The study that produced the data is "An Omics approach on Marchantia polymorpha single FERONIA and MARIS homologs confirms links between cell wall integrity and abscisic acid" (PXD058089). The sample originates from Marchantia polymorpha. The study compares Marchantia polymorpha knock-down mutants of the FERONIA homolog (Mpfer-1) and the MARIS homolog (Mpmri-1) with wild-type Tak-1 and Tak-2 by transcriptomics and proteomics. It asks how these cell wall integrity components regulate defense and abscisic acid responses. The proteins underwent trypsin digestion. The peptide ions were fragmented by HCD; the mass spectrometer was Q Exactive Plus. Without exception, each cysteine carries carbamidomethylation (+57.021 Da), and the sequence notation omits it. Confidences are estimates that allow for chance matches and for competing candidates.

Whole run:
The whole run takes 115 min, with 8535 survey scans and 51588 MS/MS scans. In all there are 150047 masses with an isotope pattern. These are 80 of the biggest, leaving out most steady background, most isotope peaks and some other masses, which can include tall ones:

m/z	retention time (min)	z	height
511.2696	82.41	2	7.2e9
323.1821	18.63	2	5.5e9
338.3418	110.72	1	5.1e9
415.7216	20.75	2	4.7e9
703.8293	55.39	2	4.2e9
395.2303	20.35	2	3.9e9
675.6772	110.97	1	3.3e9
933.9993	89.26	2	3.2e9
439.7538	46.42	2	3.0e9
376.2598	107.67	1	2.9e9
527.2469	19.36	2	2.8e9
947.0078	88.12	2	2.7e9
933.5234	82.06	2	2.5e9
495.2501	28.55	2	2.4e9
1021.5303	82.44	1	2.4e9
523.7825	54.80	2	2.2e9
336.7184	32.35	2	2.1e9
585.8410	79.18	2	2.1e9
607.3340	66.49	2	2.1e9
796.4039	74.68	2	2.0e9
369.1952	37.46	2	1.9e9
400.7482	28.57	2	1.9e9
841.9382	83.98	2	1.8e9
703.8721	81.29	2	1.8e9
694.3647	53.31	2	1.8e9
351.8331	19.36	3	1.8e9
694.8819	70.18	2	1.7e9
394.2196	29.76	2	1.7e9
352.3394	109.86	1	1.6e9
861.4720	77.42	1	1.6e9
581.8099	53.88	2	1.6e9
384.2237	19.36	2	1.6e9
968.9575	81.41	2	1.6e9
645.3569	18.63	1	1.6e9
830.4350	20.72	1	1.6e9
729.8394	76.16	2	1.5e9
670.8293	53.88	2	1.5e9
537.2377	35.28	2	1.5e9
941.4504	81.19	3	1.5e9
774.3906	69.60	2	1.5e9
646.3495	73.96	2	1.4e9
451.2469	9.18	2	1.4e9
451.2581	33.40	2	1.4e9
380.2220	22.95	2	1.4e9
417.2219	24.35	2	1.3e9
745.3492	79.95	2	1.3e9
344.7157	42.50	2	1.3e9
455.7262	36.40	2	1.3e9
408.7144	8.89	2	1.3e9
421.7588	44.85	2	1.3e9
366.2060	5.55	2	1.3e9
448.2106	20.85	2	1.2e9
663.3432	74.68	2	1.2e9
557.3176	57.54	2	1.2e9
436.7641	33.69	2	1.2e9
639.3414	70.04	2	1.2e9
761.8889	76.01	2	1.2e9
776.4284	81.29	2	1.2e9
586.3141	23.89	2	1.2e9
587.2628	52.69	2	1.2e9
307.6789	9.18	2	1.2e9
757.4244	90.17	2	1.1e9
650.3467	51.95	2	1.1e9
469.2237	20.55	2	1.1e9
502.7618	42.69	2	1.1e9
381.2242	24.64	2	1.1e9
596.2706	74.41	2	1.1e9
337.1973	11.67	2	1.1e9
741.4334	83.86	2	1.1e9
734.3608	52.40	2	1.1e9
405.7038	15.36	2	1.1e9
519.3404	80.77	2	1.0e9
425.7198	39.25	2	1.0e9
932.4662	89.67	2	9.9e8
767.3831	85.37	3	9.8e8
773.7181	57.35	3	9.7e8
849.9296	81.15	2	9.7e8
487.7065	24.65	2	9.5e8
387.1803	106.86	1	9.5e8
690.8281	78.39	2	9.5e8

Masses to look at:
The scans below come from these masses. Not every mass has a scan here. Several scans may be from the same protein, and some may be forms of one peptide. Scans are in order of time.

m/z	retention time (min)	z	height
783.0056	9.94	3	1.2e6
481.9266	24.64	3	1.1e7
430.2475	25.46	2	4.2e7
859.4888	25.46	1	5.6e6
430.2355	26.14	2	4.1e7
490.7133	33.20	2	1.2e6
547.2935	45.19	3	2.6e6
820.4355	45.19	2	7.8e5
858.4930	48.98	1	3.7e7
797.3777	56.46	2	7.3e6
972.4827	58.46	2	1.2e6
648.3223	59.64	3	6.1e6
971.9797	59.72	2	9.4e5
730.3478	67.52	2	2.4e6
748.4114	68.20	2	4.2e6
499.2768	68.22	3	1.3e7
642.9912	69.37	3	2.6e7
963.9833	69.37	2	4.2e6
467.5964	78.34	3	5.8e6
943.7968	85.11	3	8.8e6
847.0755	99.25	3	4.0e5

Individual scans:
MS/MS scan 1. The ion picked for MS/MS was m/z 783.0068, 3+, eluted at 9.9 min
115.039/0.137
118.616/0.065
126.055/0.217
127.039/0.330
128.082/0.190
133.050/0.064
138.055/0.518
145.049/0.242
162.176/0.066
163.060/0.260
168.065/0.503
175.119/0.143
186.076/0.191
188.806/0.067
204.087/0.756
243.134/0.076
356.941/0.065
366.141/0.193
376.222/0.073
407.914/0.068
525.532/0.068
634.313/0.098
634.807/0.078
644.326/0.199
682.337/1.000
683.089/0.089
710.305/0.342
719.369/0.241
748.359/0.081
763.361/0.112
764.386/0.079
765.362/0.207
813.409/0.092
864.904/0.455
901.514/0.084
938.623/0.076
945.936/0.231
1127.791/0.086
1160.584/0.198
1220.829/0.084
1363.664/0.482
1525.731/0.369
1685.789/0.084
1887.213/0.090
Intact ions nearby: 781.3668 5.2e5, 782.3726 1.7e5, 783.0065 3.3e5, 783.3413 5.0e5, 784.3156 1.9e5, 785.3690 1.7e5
Best match: not identified

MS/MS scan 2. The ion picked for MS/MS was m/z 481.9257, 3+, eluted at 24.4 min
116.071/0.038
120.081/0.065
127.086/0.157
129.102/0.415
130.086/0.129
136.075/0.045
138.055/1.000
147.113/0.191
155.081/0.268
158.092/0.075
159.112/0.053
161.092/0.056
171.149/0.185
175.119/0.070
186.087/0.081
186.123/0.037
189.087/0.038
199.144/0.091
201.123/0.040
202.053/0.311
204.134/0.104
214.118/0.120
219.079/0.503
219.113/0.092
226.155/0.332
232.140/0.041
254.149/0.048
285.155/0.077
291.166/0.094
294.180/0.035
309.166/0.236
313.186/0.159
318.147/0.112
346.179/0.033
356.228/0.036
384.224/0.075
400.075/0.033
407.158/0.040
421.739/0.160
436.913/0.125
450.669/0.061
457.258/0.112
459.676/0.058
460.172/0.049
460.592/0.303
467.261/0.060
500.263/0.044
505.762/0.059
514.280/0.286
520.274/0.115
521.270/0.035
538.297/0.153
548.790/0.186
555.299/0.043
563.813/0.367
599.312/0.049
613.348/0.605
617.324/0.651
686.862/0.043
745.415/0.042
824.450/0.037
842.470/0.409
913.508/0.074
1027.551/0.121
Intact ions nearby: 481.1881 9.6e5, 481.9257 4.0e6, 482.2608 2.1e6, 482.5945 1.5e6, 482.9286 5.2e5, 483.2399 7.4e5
Best match: AM(+15.99)VVNAPKPGTASGK 99%
From: Ribonuclease (AXG93_1027s1120, A0A176W327)
Fragment annotation: 617.324 y7, 613.348 y13 2+, 219.079 b2, 129.102 y1-H2O, 842.470 y9, 563.813 y12 2+, 226.155 internal-PK, 460.592 precursor-CH4SO 3+, 514.280 y11 2+, 155.081 b2-CH4SO, 309.166 y7 2+, 147.113 y1, 171.149 internal-VV-CO, 421.739 y9 2+, 313.186 internal-VVN, 538.297 b6-CH4SO, 130.086 y1-NH3, 1027.551 y11, 214.118 internal-VN, 520.274 y6, 457.258 y10 2+, 318.147 b3, 204.134 y2, 291.166 y3, 199.144 internal-VV, 186.087 internal-NA, 285.155 internal-VNA, 384.224 internal-VVNA, 158.092 internal-NA-CO, 913.508 y10, 467.261 b5-CH4SO, 505.762 y11-NH3 2+, 599.312 y7-H2O, 254.149 b3-CH4SO, 686.862 y14 2+, 555.299 y12-NH3 2+, 745.415 y8, 186.123 y2-H2O, 346.179 internal-M(+15.99)VV

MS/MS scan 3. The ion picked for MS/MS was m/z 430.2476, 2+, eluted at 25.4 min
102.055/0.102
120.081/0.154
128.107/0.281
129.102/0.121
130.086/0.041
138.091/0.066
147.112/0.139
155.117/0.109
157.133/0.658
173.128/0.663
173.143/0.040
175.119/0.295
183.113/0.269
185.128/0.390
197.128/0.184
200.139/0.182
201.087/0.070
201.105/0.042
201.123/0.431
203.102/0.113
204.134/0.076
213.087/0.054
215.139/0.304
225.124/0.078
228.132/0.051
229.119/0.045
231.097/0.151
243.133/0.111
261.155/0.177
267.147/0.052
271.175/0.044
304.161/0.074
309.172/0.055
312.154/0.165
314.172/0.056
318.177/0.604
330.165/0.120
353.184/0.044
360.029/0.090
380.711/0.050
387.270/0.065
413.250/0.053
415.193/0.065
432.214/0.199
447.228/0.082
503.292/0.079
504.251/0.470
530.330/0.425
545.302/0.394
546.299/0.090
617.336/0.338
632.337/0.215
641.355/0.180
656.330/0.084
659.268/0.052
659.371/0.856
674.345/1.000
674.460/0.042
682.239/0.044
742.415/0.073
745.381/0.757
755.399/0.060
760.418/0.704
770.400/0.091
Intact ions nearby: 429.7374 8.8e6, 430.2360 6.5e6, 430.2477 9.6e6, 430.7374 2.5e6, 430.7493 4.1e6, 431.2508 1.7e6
Best match: VTEVLGGGK 99%
From: Ribonuclease (AXG93_1027s1120, A0A176W327)
Fragment annotation: 659.371 y7, 760.418 y8, 173.128 a2, 318.177 y4, 201.123 b2, 530.330 y6, 183.113 b2-H2O, 641.355 y7-H2O, 261.155 y3, 312.154 b3-H2O, 147.112 y1, 129.102 y1-H2O, 330.165 b3, 102.055 Imm-E, 204.134 y2, 742.415 y8-H2O, 228.132 internal-LGG, 380.711 y8 2+, 130.086 y1-NH3

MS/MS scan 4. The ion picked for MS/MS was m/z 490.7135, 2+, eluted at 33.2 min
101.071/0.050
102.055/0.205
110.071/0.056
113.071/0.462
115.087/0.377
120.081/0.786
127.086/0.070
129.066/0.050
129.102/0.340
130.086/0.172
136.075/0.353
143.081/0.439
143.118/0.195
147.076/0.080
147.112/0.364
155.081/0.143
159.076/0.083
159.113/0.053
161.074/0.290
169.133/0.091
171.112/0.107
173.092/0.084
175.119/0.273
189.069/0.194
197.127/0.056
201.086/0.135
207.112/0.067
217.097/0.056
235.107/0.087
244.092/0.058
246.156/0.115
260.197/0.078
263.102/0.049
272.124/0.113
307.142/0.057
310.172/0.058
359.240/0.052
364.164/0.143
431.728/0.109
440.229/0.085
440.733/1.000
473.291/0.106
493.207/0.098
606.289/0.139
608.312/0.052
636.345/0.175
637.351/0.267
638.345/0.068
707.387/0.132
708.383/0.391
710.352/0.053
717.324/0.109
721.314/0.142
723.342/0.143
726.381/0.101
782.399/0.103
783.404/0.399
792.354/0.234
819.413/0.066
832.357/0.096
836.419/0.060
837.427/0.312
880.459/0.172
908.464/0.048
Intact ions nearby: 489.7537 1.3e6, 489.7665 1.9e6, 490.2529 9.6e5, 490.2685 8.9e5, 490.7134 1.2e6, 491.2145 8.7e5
Best match: GMADLEGCK 99%
From: Uncharacterized protein (AXG93_3426s1300, A0A176VCY4)
Fragment annotation: 147.112 y1, 129.102 y1-H2O, 161.074 a2, 792.354 y7, 102.055 Imm-E, 189.069 b2, 130.086 y1-NH3, 364.164 y3, 721.314 y6, 606.289 y5, 493.207 y4, 307.142 y2

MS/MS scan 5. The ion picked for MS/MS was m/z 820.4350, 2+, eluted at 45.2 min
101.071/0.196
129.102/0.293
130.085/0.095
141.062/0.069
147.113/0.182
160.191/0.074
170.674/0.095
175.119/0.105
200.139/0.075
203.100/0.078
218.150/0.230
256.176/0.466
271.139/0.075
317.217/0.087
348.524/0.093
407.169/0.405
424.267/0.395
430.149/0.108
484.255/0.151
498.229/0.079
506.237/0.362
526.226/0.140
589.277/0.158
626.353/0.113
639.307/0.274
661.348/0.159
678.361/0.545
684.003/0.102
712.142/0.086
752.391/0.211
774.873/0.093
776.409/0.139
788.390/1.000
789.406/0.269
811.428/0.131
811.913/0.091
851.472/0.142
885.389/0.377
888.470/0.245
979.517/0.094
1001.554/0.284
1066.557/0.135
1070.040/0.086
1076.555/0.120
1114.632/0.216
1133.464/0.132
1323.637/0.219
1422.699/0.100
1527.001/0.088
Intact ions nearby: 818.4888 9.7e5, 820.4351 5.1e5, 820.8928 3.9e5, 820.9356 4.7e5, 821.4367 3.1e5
Best match: TTEGHLLVQSEQVAK 99%
From: Ribonuclease (AXG93_1027s1120, A0A176W327)
Fragment annotation: 129.102 y1-H2O, 1001.554 y9, 639.307 b6, 789.406 y7, 888.470 y8, 218.150 y2, 1323.637 b12, 1114.632 y10, 752.391 b7, 101.071 Imm-Q, 147.113 y1, 661.348 y6, 851.472 b8, 526.226 b5, 1066.557 b10, 811.428 precursor-H2O 2+, 626.353 y11 2+, 1422.699 b13, 130.085 y1-NH3, 979.517 b9, 811.913 precursor-NH3 2+, 317.217 y3, 498.229 a5, 203.100 b2, 200.139 y2-H2O

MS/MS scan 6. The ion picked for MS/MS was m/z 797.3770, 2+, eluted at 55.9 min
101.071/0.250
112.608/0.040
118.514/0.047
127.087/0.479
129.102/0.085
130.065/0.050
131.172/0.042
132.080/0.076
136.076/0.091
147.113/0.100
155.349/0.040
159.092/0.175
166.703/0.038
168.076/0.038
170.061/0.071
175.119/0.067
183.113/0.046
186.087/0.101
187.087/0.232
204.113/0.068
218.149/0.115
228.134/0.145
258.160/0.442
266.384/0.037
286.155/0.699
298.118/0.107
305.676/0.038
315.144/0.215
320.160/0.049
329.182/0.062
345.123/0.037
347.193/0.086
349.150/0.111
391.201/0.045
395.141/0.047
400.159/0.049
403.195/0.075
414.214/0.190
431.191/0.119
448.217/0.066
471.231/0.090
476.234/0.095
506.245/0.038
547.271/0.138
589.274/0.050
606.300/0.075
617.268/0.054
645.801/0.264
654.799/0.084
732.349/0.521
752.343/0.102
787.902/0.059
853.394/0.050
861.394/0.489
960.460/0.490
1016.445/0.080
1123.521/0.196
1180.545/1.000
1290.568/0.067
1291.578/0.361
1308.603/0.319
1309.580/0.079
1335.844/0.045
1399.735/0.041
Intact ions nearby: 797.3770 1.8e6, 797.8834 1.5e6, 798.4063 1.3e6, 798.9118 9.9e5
Best match: VWQGYVEGQAEEAK 90%
From: Ribonuclease (AXG93_1027s1120, A0A176W327)
Fragment annotation: 1180.545 y11, 286.155 b2, 732.349 y7, 960.460 y9, 861.394 y8, 258.160 a2, 1291.578 y12-NH3, 1308.603 y12, 645.801 y12-H2O 2+, 101.071 Imm-Q, 315.144 internal-WQ, 1123.521 y10, 414.214 b3, 159.092 Imm-W, 547.271 y5, 218.149 y2, 349.150 internal-QGY, 186.087 internal-QG, 147.113 y1, 476.234 y4, 136.076 Imm-Y, 471.231 b4, 347.193 y3, 129.102 y1-H2O, 654.799 y12 2+, 448.217 internal-QGYV, 329.182 y3-H2O, 617.268 b5-NH3, 320.160 internal-GYV

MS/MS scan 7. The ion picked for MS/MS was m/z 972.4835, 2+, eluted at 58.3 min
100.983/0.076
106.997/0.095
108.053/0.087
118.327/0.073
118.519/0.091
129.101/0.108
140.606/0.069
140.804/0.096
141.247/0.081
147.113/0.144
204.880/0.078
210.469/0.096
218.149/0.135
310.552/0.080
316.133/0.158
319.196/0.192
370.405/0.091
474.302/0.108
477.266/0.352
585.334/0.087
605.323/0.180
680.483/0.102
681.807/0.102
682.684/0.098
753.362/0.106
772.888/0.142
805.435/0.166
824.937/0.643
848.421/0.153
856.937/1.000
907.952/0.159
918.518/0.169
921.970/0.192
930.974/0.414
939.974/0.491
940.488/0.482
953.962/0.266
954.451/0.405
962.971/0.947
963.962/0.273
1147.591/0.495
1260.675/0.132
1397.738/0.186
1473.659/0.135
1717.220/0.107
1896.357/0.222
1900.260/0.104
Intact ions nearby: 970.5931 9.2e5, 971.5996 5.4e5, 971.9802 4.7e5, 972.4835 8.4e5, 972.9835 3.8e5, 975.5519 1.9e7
Best match: ETPAM(+15.99)HINDLSLQGTTAK isolated at M+1 99%
From: Ribonuclease (AXG93_1027s1120, A0A176W327)
Fragment annotation: 856.937 y16 2+, 962.971 precursor-H2O 2+, 824.937 y16-CH4SO 2+, 1147.591 y11, 939.974 precursor-CH4SO 2+, 477.266 y5, 319.196 y3, 1397.738 y13, 605.323 y6, 918.518 y9, 805.435 y8, 316.133 internal-PAM(+15.99), 848.421 y16-NH3 2+, 147.113 y1, 772.888 y14 2+, 218.149 y2, 1260.675 y12, 129.101 y1-H2O, 753.362 b14-H2O 2+

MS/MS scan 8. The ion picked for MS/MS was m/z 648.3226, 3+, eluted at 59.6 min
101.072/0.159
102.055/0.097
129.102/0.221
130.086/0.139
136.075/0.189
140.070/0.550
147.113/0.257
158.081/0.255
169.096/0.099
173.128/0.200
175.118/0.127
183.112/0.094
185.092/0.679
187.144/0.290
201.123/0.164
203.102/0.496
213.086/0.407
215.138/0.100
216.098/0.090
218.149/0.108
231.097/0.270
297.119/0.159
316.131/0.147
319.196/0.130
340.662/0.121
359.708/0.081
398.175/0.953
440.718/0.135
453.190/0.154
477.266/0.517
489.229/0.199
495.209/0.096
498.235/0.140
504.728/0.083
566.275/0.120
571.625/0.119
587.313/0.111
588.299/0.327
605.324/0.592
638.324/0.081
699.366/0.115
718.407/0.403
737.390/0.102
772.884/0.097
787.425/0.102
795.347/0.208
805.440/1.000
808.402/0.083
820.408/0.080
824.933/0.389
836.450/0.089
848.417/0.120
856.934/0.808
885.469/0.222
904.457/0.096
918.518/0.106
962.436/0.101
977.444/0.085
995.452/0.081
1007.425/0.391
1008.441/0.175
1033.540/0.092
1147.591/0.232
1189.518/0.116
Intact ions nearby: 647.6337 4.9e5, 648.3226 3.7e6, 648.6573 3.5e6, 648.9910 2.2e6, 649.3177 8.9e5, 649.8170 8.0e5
Best match: ETPAM(+15.99)HINDLSLQGTTAK 99%
From: Ribonuclease (AXG93_1027s1120, A0A176W327)
Fragment annotation: 805.440 y8, 856.934 y16 2+, 605.324 y6, 477.266 y5, 203.102 a2, 213.086 b2-H2O, 718.407 y7, 1007.425 b9-H2O, 824.933 y16-CH4SO 2+, 588.299 y6-NH3, 231.097 b2, 147.113 y1, 1147.591 y11, 129.102 y1-H2O, 201.123 y2-NH3, 101.072 Imm-Q, 453.190 internal-PAM(+15.99)H, 316.131 internal-PAM(+15.99), 130.086 y1-NH3, 319.196 y3, 848.417 y16-NH3 2+, 566.275 internal-PAM(+15.99)HI, 571.625 y16 3+, 699.366 y13 2+, 587.313 y6-H2O, 218.149 y2, 918.518 y9, 787.425 y8-H2O, 169.096 internal-PA, 772.884 y14 2+, 102.055 a1, 1033.540 y10, 808.402 y15 2+, 359.708 y7 2+

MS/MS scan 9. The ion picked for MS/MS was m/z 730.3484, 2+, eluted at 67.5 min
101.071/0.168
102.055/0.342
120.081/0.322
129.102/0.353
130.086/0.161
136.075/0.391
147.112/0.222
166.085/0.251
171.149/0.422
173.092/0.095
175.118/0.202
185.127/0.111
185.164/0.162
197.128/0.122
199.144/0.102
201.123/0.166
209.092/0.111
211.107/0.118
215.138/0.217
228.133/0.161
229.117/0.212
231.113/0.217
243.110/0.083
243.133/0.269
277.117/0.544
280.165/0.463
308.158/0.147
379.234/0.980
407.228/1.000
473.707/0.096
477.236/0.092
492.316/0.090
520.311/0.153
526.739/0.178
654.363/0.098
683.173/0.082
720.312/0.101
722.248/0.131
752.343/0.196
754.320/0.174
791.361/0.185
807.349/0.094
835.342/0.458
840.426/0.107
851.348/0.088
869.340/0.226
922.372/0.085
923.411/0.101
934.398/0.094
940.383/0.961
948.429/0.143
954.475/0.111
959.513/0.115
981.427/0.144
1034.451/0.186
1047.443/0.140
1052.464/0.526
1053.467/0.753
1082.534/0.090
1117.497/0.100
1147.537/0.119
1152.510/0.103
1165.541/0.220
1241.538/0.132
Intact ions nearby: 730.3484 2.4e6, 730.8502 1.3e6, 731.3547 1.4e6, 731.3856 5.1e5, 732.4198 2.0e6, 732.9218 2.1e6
Best match: no peptide assigned

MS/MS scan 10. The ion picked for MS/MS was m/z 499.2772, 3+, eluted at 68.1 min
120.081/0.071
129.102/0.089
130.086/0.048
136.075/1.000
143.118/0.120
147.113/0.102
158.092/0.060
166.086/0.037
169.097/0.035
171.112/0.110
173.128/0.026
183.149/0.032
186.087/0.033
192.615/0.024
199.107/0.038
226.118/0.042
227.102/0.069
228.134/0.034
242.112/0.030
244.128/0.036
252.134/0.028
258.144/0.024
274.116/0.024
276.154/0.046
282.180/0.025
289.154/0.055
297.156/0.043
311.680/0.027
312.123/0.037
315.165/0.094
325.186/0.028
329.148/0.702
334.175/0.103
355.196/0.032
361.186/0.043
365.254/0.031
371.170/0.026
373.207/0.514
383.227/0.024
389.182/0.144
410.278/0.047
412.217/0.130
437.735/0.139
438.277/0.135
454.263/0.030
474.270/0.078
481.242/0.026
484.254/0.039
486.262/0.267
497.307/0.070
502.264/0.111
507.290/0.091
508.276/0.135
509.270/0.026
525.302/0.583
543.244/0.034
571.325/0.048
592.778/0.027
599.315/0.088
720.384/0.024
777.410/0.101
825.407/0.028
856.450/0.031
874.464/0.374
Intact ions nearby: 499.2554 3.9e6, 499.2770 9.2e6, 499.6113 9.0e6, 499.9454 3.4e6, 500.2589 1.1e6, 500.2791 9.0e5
Best match: DKAPLPPGSFIPEK 99%
From: Ribonuclease (AXG93_1027s1120, A0A176W327)
Fragment annotation: 525.302 b5, 373.207 y3, 874.464 y8, 486.262 y9 2+, 389.182 internal-PGSF, 437.735 y8 2+, 508.276 b5-NH3, 412.217 b4, 502.264 internal-PGSFI, 147.113 y1, 777.410 y7, 315.165 b3, 507.290 b5-H2O, 129.102 y1-H2O, 599.315 internal-PPGSFI, 120.081 Imm-F, 497.307 a5, 227.102 b2-NH3, 130.086 y1-NH3, 410.278 internal-KAPL, 276.154 y2, 297.156 b3-H2O, 226.118 b2-H2O, 244.128 b2, 169.097 internal-AP, 355.196 y3-H2O, 856.450 y8-H2O, 242.112 internal-PGS, 252.134 internal-PPG, 311.680 b6 2+, 282.180 internal-APL, 720.384 y6, 258.144 y2-H2O

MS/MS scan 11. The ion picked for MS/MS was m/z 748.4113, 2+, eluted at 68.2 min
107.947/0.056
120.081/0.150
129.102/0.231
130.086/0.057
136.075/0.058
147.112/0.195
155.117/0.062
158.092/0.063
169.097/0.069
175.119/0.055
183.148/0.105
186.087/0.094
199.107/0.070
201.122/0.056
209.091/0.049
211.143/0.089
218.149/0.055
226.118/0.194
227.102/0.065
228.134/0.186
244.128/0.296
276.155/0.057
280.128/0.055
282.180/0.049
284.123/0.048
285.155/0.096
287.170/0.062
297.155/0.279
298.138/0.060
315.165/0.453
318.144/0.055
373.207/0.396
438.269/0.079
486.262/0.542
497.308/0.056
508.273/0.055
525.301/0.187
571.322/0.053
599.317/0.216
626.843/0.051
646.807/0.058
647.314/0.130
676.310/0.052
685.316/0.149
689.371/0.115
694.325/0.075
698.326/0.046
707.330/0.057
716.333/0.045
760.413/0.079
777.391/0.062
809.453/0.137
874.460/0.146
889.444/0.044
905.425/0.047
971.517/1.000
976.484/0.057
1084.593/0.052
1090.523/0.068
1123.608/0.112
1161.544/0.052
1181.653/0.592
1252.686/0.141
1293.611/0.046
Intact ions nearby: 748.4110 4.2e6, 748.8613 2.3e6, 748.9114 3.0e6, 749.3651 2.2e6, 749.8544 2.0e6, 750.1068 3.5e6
Same neutral mass as scan 10, at another charge and at about the same time. Recurring here: that scan's b2, b3, b5, y1, y2, y3, y8 and y9 2+.
Best match: DKAPLPPGSFIPEK 99%
From: Ribonuclease (AXG93_1027s1120, A0A176W327)
Fragment annotation: 971.517 y9, 1181.653 y11, 486.262 y9 2+, 315.165 b3, 373.207 y3, 244.128 b2, 297.155 b3-H2O, 129.102 y1-H2O, 599.317 internal-PPGSFI, 147.112 y1, 226.118 b2-H2O, 525.301 b5, 120.081 Imm-F, 874.460 y8, 1252.686 y12, 1123.608 b11, 183.148 internal-PL-CO, 211.143 internal-PL, 169.097 internal-AP, 227.102 b2-NH3, 287.170 a3, 298.138 b3-NH3, 130.086 y1-NH3, 276.155 y2, 497.308 a5, 508.273 b5-NH3, 1084.593 y10, 626.843 y12 2+, 282.180 internal-APL

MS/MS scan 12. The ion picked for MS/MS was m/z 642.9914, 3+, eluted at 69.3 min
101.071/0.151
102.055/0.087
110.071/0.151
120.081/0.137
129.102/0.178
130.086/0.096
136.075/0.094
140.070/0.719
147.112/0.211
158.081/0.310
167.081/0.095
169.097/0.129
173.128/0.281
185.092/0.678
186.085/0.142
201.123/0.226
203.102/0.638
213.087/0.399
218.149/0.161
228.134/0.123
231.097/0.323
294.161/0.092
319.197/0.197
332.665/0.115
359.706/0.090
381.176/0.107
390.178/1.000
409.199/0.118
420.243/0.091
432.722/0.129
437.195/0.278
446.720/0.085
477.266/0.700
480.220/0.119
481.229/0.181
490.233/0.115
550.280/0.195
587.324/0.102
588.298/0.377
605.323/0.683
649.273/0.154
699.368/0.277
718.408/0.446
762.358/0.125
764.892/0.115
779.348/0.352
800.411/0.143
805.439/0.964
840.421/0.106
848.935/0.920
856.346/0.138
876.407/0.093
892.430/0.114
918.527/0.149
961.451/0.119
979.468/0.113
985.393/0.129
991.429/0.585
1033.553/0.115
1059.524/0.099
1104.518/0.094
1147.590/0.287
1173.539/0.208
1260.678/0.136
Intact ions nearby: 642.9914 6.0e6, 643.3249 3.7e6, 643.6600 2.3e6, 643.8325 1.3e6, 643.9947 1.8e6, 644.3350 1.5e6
Relative to scan 8, the neutral mass is about 15.99 Da lighter. Recurring here: scan 8's y6, y7, y7 2+, y8, y9, y10, y11 and y13 2+. Moved by the same mass, divided by the ion's charge: scan 8's y14 2+ to 764.892, y15 2+ to 800.411, y16 2+ to 848.935.
Best match: ETPAMHINDLSLQGTTAK 99%
From: Ribonuclease (AXG93_1027s1120, A0A176W327)
Fragment annotation: 805.439 y8, 848.935 y16 2+, 477.266 y5, 605.323 y6, 203.102 a2, 991.429 b9-H2O, 718.408 y7, 213.087 b2-H2O, 588.298 y6-NH3, 231.097 b2, 1147.590 y11, 437.195 internal-PAMH, 699.368 y13 2+, 201.123 y2-NH3, 147.112 y1, 319.197 y3, 550.280 internal-PAMHI, 129.102 y1-H2O, 218.149 y2, 649.273 b6-H2O, 110.071 Imm-H, 101.071 Imm-Q, 918.527 y9, 800.411 y15 2+, 186.085 internal-QG, 1260.678 y12, 169.097 internal-PA, 762.358 b7-H2O, 228.134 internal-IN, 480.220 internal-HIND, 764.892 y14 2+, 1033.553 y10, 381.176 b4-H2O, 840.421 y16-NH3 2+, 130.086 y1-NH3, 1104.518 b10-H2O, 876.407 b8-H2O, 294.161 y6-H2O 2+, 420.243 y4, 359.706 y7 2+, 102.055 a1

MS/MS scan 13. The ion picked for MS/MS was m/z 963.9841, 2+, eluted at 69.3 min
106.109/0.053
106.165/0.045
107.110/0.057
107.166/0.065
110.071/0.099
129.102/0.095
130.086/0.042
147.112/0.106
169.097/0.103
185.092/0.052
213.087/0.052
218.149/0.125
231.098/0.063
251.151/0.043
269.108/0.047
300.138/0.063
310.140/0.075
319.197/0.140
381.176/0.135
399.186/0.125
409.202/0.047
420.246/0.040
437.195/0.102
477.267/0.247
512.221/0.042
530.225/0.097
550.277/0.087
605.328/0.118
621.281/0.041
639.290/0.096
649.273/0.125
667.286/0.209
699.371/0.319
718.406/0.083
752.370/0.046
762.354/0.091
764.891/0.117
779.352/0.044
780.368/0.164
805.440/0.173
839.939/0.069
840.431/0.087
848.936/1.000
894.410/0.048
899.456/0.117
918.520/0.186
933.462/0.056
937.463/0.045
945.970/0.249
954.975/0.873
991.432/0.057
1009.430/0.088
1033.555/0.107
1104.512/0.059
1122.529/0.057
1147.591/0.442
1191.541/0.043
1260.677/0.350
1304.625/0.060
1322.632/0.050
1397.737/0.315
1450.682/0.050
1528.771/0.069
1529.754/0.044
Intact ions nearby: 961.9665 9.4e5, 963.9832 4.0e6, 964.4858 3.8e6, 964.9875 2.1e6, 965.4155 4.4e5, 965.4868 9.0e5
Same neutral mass as scan 12, at another charge and at about the same time. Shared peaks include scan 12's y8, y9, y10, y11, y12, y13 2+, y14 2+ and y16 2+.
Best match: ETPAMHINDLSLQGTTAK 99%
From: Ribonuclease (AXG93_1027s1120, A0A176W327)
Fragment annotation: 848.936 y16 2+, 954.975 precursor-H2O 2+, 1147.591 y11, 1260.677 y12, 699.371 y13 2+, 1397.737 y13, 477.267 y5, 667.286 b6, 918.520 y9, 805.440 y8, 780.368 b7, 319.197 y3, 381.176 b4-H2O, 399.186 b4, 218.149 y2, 649.273 b6-H2O, 605.328 y6, 764.891 y14 2+, 899.456 y17 2+, 1033.555 y10, 147.112 y1, 169.097 internal-PA, 437.195 internal-PAMH, 110.071 Imm-H, 530.225 b5, 639.290 a6, 129.102 y1-H2O, 762.354 b7-H2O, 1009.430 b9, 840.431 y16-NH3 2+, 550.277 internal-PAMHI, 718.406 y7, 310.140 b3-H2O, 839.939 y16-H2O 2+, 1528.771 y14, 300.138 internal-PAM, 231.098 b2, 1304.625 b12-H2O, 1104.512 b10-H2O, 1122.529 b10, 991.432 b9-H2O, 213.087 b2-H2O, 1450.682 b13, 1322.632 b12, 894.410 b8, 269.108 internal-MH, 752.370 a7, 251.151 internal-HI, 1191.541 b11-H2O, 130.086 y1-NH3, 512.221 b5-H2O, 420.246 y4

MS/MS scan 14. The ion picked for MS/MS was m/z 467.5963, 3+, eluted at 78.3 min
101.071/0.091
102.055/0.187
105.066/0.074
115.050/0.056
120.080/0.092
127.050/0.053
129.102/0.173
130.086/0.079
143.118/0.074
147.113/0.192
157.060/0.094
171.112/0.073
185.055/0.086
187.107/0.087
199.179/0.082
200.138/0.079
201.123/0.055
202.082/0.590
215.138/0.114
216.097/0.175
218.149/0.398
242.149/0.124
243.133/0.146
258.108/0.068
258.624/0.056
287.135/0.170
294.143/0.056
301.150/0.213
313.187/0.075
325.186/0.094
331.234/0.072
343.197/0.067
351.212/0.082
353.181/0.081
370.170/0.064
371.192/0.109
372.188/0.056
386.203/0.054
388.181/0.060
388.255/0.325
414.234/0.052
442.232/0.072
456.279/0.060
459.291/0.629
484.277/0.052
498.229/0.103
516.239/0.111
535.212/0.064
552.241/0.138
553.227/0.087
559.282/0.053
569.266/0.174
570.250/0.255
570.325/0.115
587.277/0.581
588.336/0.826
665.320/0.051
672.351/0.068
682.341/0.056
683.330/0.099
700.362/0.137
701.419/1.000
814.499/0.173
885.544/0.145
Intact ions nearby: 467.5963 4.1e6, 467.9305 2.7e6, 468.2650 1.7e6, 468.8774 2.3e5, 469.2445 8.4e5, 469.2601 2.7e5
Best match: SNVSQALLEAGLAK 99%
From: Ribonuclease (AXG93_1027s1120, A0A176W327)
Fragment annotation: 701.419 y7, 588.336 y6, 459.291 y5, 202.082 b2, 587.277 b6, 218.149 y2, 388.255 y4, 570.250 b6-NH3, 301.150 b3, 147.113 y1, 102.055 Imm-E, 216.097 internal-SQ, 569.266 b6-H2O, 814.499 y8, 129.102 y1-H2O, 287.135 internal-SQA, 243.133 internal-LE, 885.544 y9, 700.362 b7, 242.149 internal-AGL, 570.325 y6-H2O, 215.138 internal-LE-CO, 516.239 b5, 371.192 internal-LEAG, 498.229 b5-H2O, 683.330 b7-NH3, 101.071 Imm-Q, 187.107 internal-VS, 185.055 b2-NH3, 351.212 y7 2+, 200.138 y2-H2O, 130.086 y1-NH3, 313.187 internal-QAL, 143.118 internal-GL-CO, 171.112 internal-GL, 331.234 y3, 258.108 internal-EAG, 370.170 b4-H2O, 388.181 b4, 201.123 y2-NH3, 386.203 internal-VSQA, 559.282 a6

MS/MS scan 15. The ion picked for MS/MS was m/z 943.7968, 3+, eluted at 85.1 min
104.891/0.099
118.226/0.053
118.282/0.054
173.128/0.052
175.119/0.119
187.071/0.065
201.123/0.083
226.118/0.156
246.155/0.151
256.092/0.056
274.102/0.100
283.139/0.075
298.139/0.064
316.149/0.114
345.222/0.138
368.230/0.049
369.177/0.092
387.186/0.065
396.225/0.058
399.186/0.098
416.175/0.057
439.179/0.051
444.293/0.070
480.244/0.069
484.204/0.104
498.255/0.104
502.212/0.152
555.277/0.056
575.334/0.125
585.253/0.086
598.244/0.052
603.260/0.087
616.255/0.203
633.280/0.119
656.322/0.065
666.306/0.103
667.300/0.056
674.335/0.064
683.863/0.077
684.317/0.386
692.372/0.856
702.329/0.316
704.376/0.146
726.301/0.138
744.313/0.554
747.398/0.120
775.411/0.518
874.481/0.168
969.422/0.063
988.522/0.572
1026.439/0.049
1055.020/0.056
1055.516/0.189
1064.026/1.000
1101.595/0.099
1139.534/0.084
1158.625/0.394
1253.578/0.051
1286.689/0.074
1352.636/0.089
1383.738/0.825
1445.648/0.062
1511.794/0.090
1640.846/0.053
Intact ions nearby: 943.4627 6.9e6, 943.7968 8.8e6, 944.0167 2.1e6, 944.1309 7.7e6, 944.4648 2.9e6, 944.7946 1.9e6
Best match: GESLDTVPSSGSAEQPQGINVAEMVVAR isolated at M+1 99%
From: Ribonuclease (AXG93_1027s1120, A0A176W327)
Fragment annotation: 1064.026 y21 2+, 692.372 y13 2+, 1383.738 y13, 988.522 y9, 775.411 y7, 1158.625 y11, 684.317 b7-H2O, 702.329 b7, 1055.516 y21-NH3 2+, 874.481 y8, 226.118 internal-QP, 502.212 b5, 246.155 y2, 704.376 y6, 345.222 y3, 575.334 y5, 747.398 y14-H2O 2+, 175.119 y1, 316.149 internal-SLD, 484.204 b5-H2O, 274.102 b3, 1101.595 y10, 369.177 b4-H2O, 1511.794 y14, 603.260 b6, 585.253 b6-H2O, 201.123 internal-SL, 683.863 y13-NH3 2+, 283.139 internal-PQG, 1286.689 y12, 444.293 y4, 387.186 b4, 187.071 b2, 674.335 a7, 298.139 internal-SLD-H2O, 1445.648 b15, 396.225 internal-PQGI, 416.175 internal-SAEQ, 256.092 b3-H2O, 1055.020 y21-H2O 2+, 1640.846 y15, 173.128 internal-SL-CO

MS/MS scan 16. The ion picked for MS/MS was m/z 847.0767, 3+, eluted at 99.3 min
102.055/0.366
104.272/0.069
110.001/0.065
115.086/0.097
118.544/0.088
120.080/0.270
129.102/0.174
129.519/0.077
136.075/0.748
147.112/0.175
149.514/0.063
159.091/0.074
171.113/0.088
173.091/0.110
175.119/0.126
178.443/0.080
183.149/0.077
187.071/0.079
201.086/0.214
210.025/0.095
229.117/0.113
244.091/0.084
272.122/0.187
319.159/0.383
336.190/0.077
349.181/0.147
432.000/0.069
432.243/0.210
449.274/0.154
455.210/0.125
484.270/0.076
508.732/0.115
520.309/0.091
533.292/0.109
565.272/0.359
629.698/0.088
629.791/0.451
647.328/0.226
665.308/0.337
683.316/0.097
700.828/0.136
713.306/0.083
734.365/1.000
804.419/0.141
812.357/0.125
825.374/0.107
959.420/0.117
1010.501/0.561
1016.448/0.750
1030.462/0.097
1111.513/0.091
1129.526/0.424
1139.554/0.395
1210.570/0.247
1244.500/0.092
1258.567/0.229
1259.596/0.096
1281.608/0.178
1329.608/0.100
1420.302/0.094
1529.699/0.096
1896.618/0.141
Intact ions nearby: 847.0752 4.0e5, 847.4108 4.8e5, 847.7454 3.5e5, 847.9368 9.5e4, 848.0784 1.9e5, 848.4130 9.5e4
Best match: VPDLEEEFGIEAAEYLSNTIGDK 90%; alternatively PVDLEEEFGIEAAEYLSNTIGDK 5%
From: Ribonuclease (AXG93_1027s1120, A0A176W327)
Fragment annotation, taking the likeliest candidate: 734.365 y7, 1016.448 b9, 136.075 Imm-Y, 1010.501 y9, 1129.526 b10, 1139.554 y10, 319.159 y3, 102.055 Imm-E, 665.308 b6-H2O, 120.080 Imm-F, 1210.570 y11, 1258.567 b11, 647.328 y6, 201.086 internal-EA, 432.243 y4, 272.122 internal-EAA, 1281.608 y12, 147.112 y1, 129.102 y1-H2O, 812.357 b7, 455.210 internal-PDLE, 959.420 b8, 229.117 internal-DL, 173.091 internal-EA-CO, 533.292 y5, 1329.608 b12, 683.316 b6, 1529.699 b14, 1111.513 b10-H2O, 171.113 internal-GI

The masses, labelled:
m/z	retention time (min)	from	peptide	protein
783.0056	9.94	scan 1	unknown	-
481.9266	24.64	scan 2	AM(+15.99)VVNAPKPGTASGK	Ribonuclease (A0A176W327)
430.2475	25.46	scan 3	VTEVLGGGK	Ribonuclease (A0A176W327)
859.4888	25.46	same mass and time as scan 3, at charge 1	VTEVLGGGK	Ribonuclease (A0A176W327)
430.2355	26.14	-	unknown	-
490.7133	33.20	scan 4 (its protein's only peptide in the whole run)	GMADLEGCK	Uncharacterized protein (A0A176VCY4) (rests on one peptide)
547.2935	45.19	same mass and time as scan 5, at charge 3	TTEGHLLVQSEQVAK	Ribonuclease (A0A176W327)
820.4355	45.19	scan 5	TTEGHLLVQSEQVAK	Ribonuclease (A0A176W327)
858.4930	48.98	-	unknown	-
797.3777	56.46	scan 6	VWQGYVEGQAEEAK	Ribonuclease (A0A176W327)
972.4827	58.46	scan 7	ETPAM(+15.99)HINDLSLQGTTAK isolated at M+1	Ribonuclease (A0A176W327)
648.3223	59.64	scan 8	ETPAM(+15.99)HINDLSLQGTTAK	Ribonuclease (A0A176W327)
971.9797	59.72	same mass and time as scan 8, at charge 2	ETPAM(+15.99)HINDLSLQGTTAK	Ribonuclease (A0A176W327)
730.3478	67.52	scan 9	unknown	-
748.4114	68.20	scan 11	DKAPLPPGSFIPEK	Ribonuclease (A0A176W327)
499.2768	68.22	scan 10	DKAPLPPGSFIPEK	Ribonuclease (A0A176W327)
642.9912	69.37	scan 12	ETPAMHINDLSLQGTTAK	Ribonuclease (A0A176W327)
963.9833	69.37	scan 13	ETPAMHINDLSLQGTTAK	Ribonuclease (A0A176W327)
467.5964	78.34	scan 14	SNVSQALLEAGLAK	Ribonuclease (A0A176W327)
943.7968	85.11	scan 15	GESLDTVPSSGSAEQPQGINVAEMVVAR isolated at M+1	Ribonuclease (A0A176W327)
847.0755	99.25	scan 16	VPDLEEEFGIEAAEYLSNTIGDK	Ribonuclease (A0A176W327)

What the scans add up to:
- Scans 2, 3, 5, 6, 7, 8, 10, 11, 12, 13, 14, 15 and 16: 9 peptides of Ribonuclease (AXG93_1027s1120, A0A176W327). These scans cover residues 497-524, 564-581, 674-687, 697-711, 717-730, 747-755, 776-789, 806-820 and 865-887 of its 994 residues.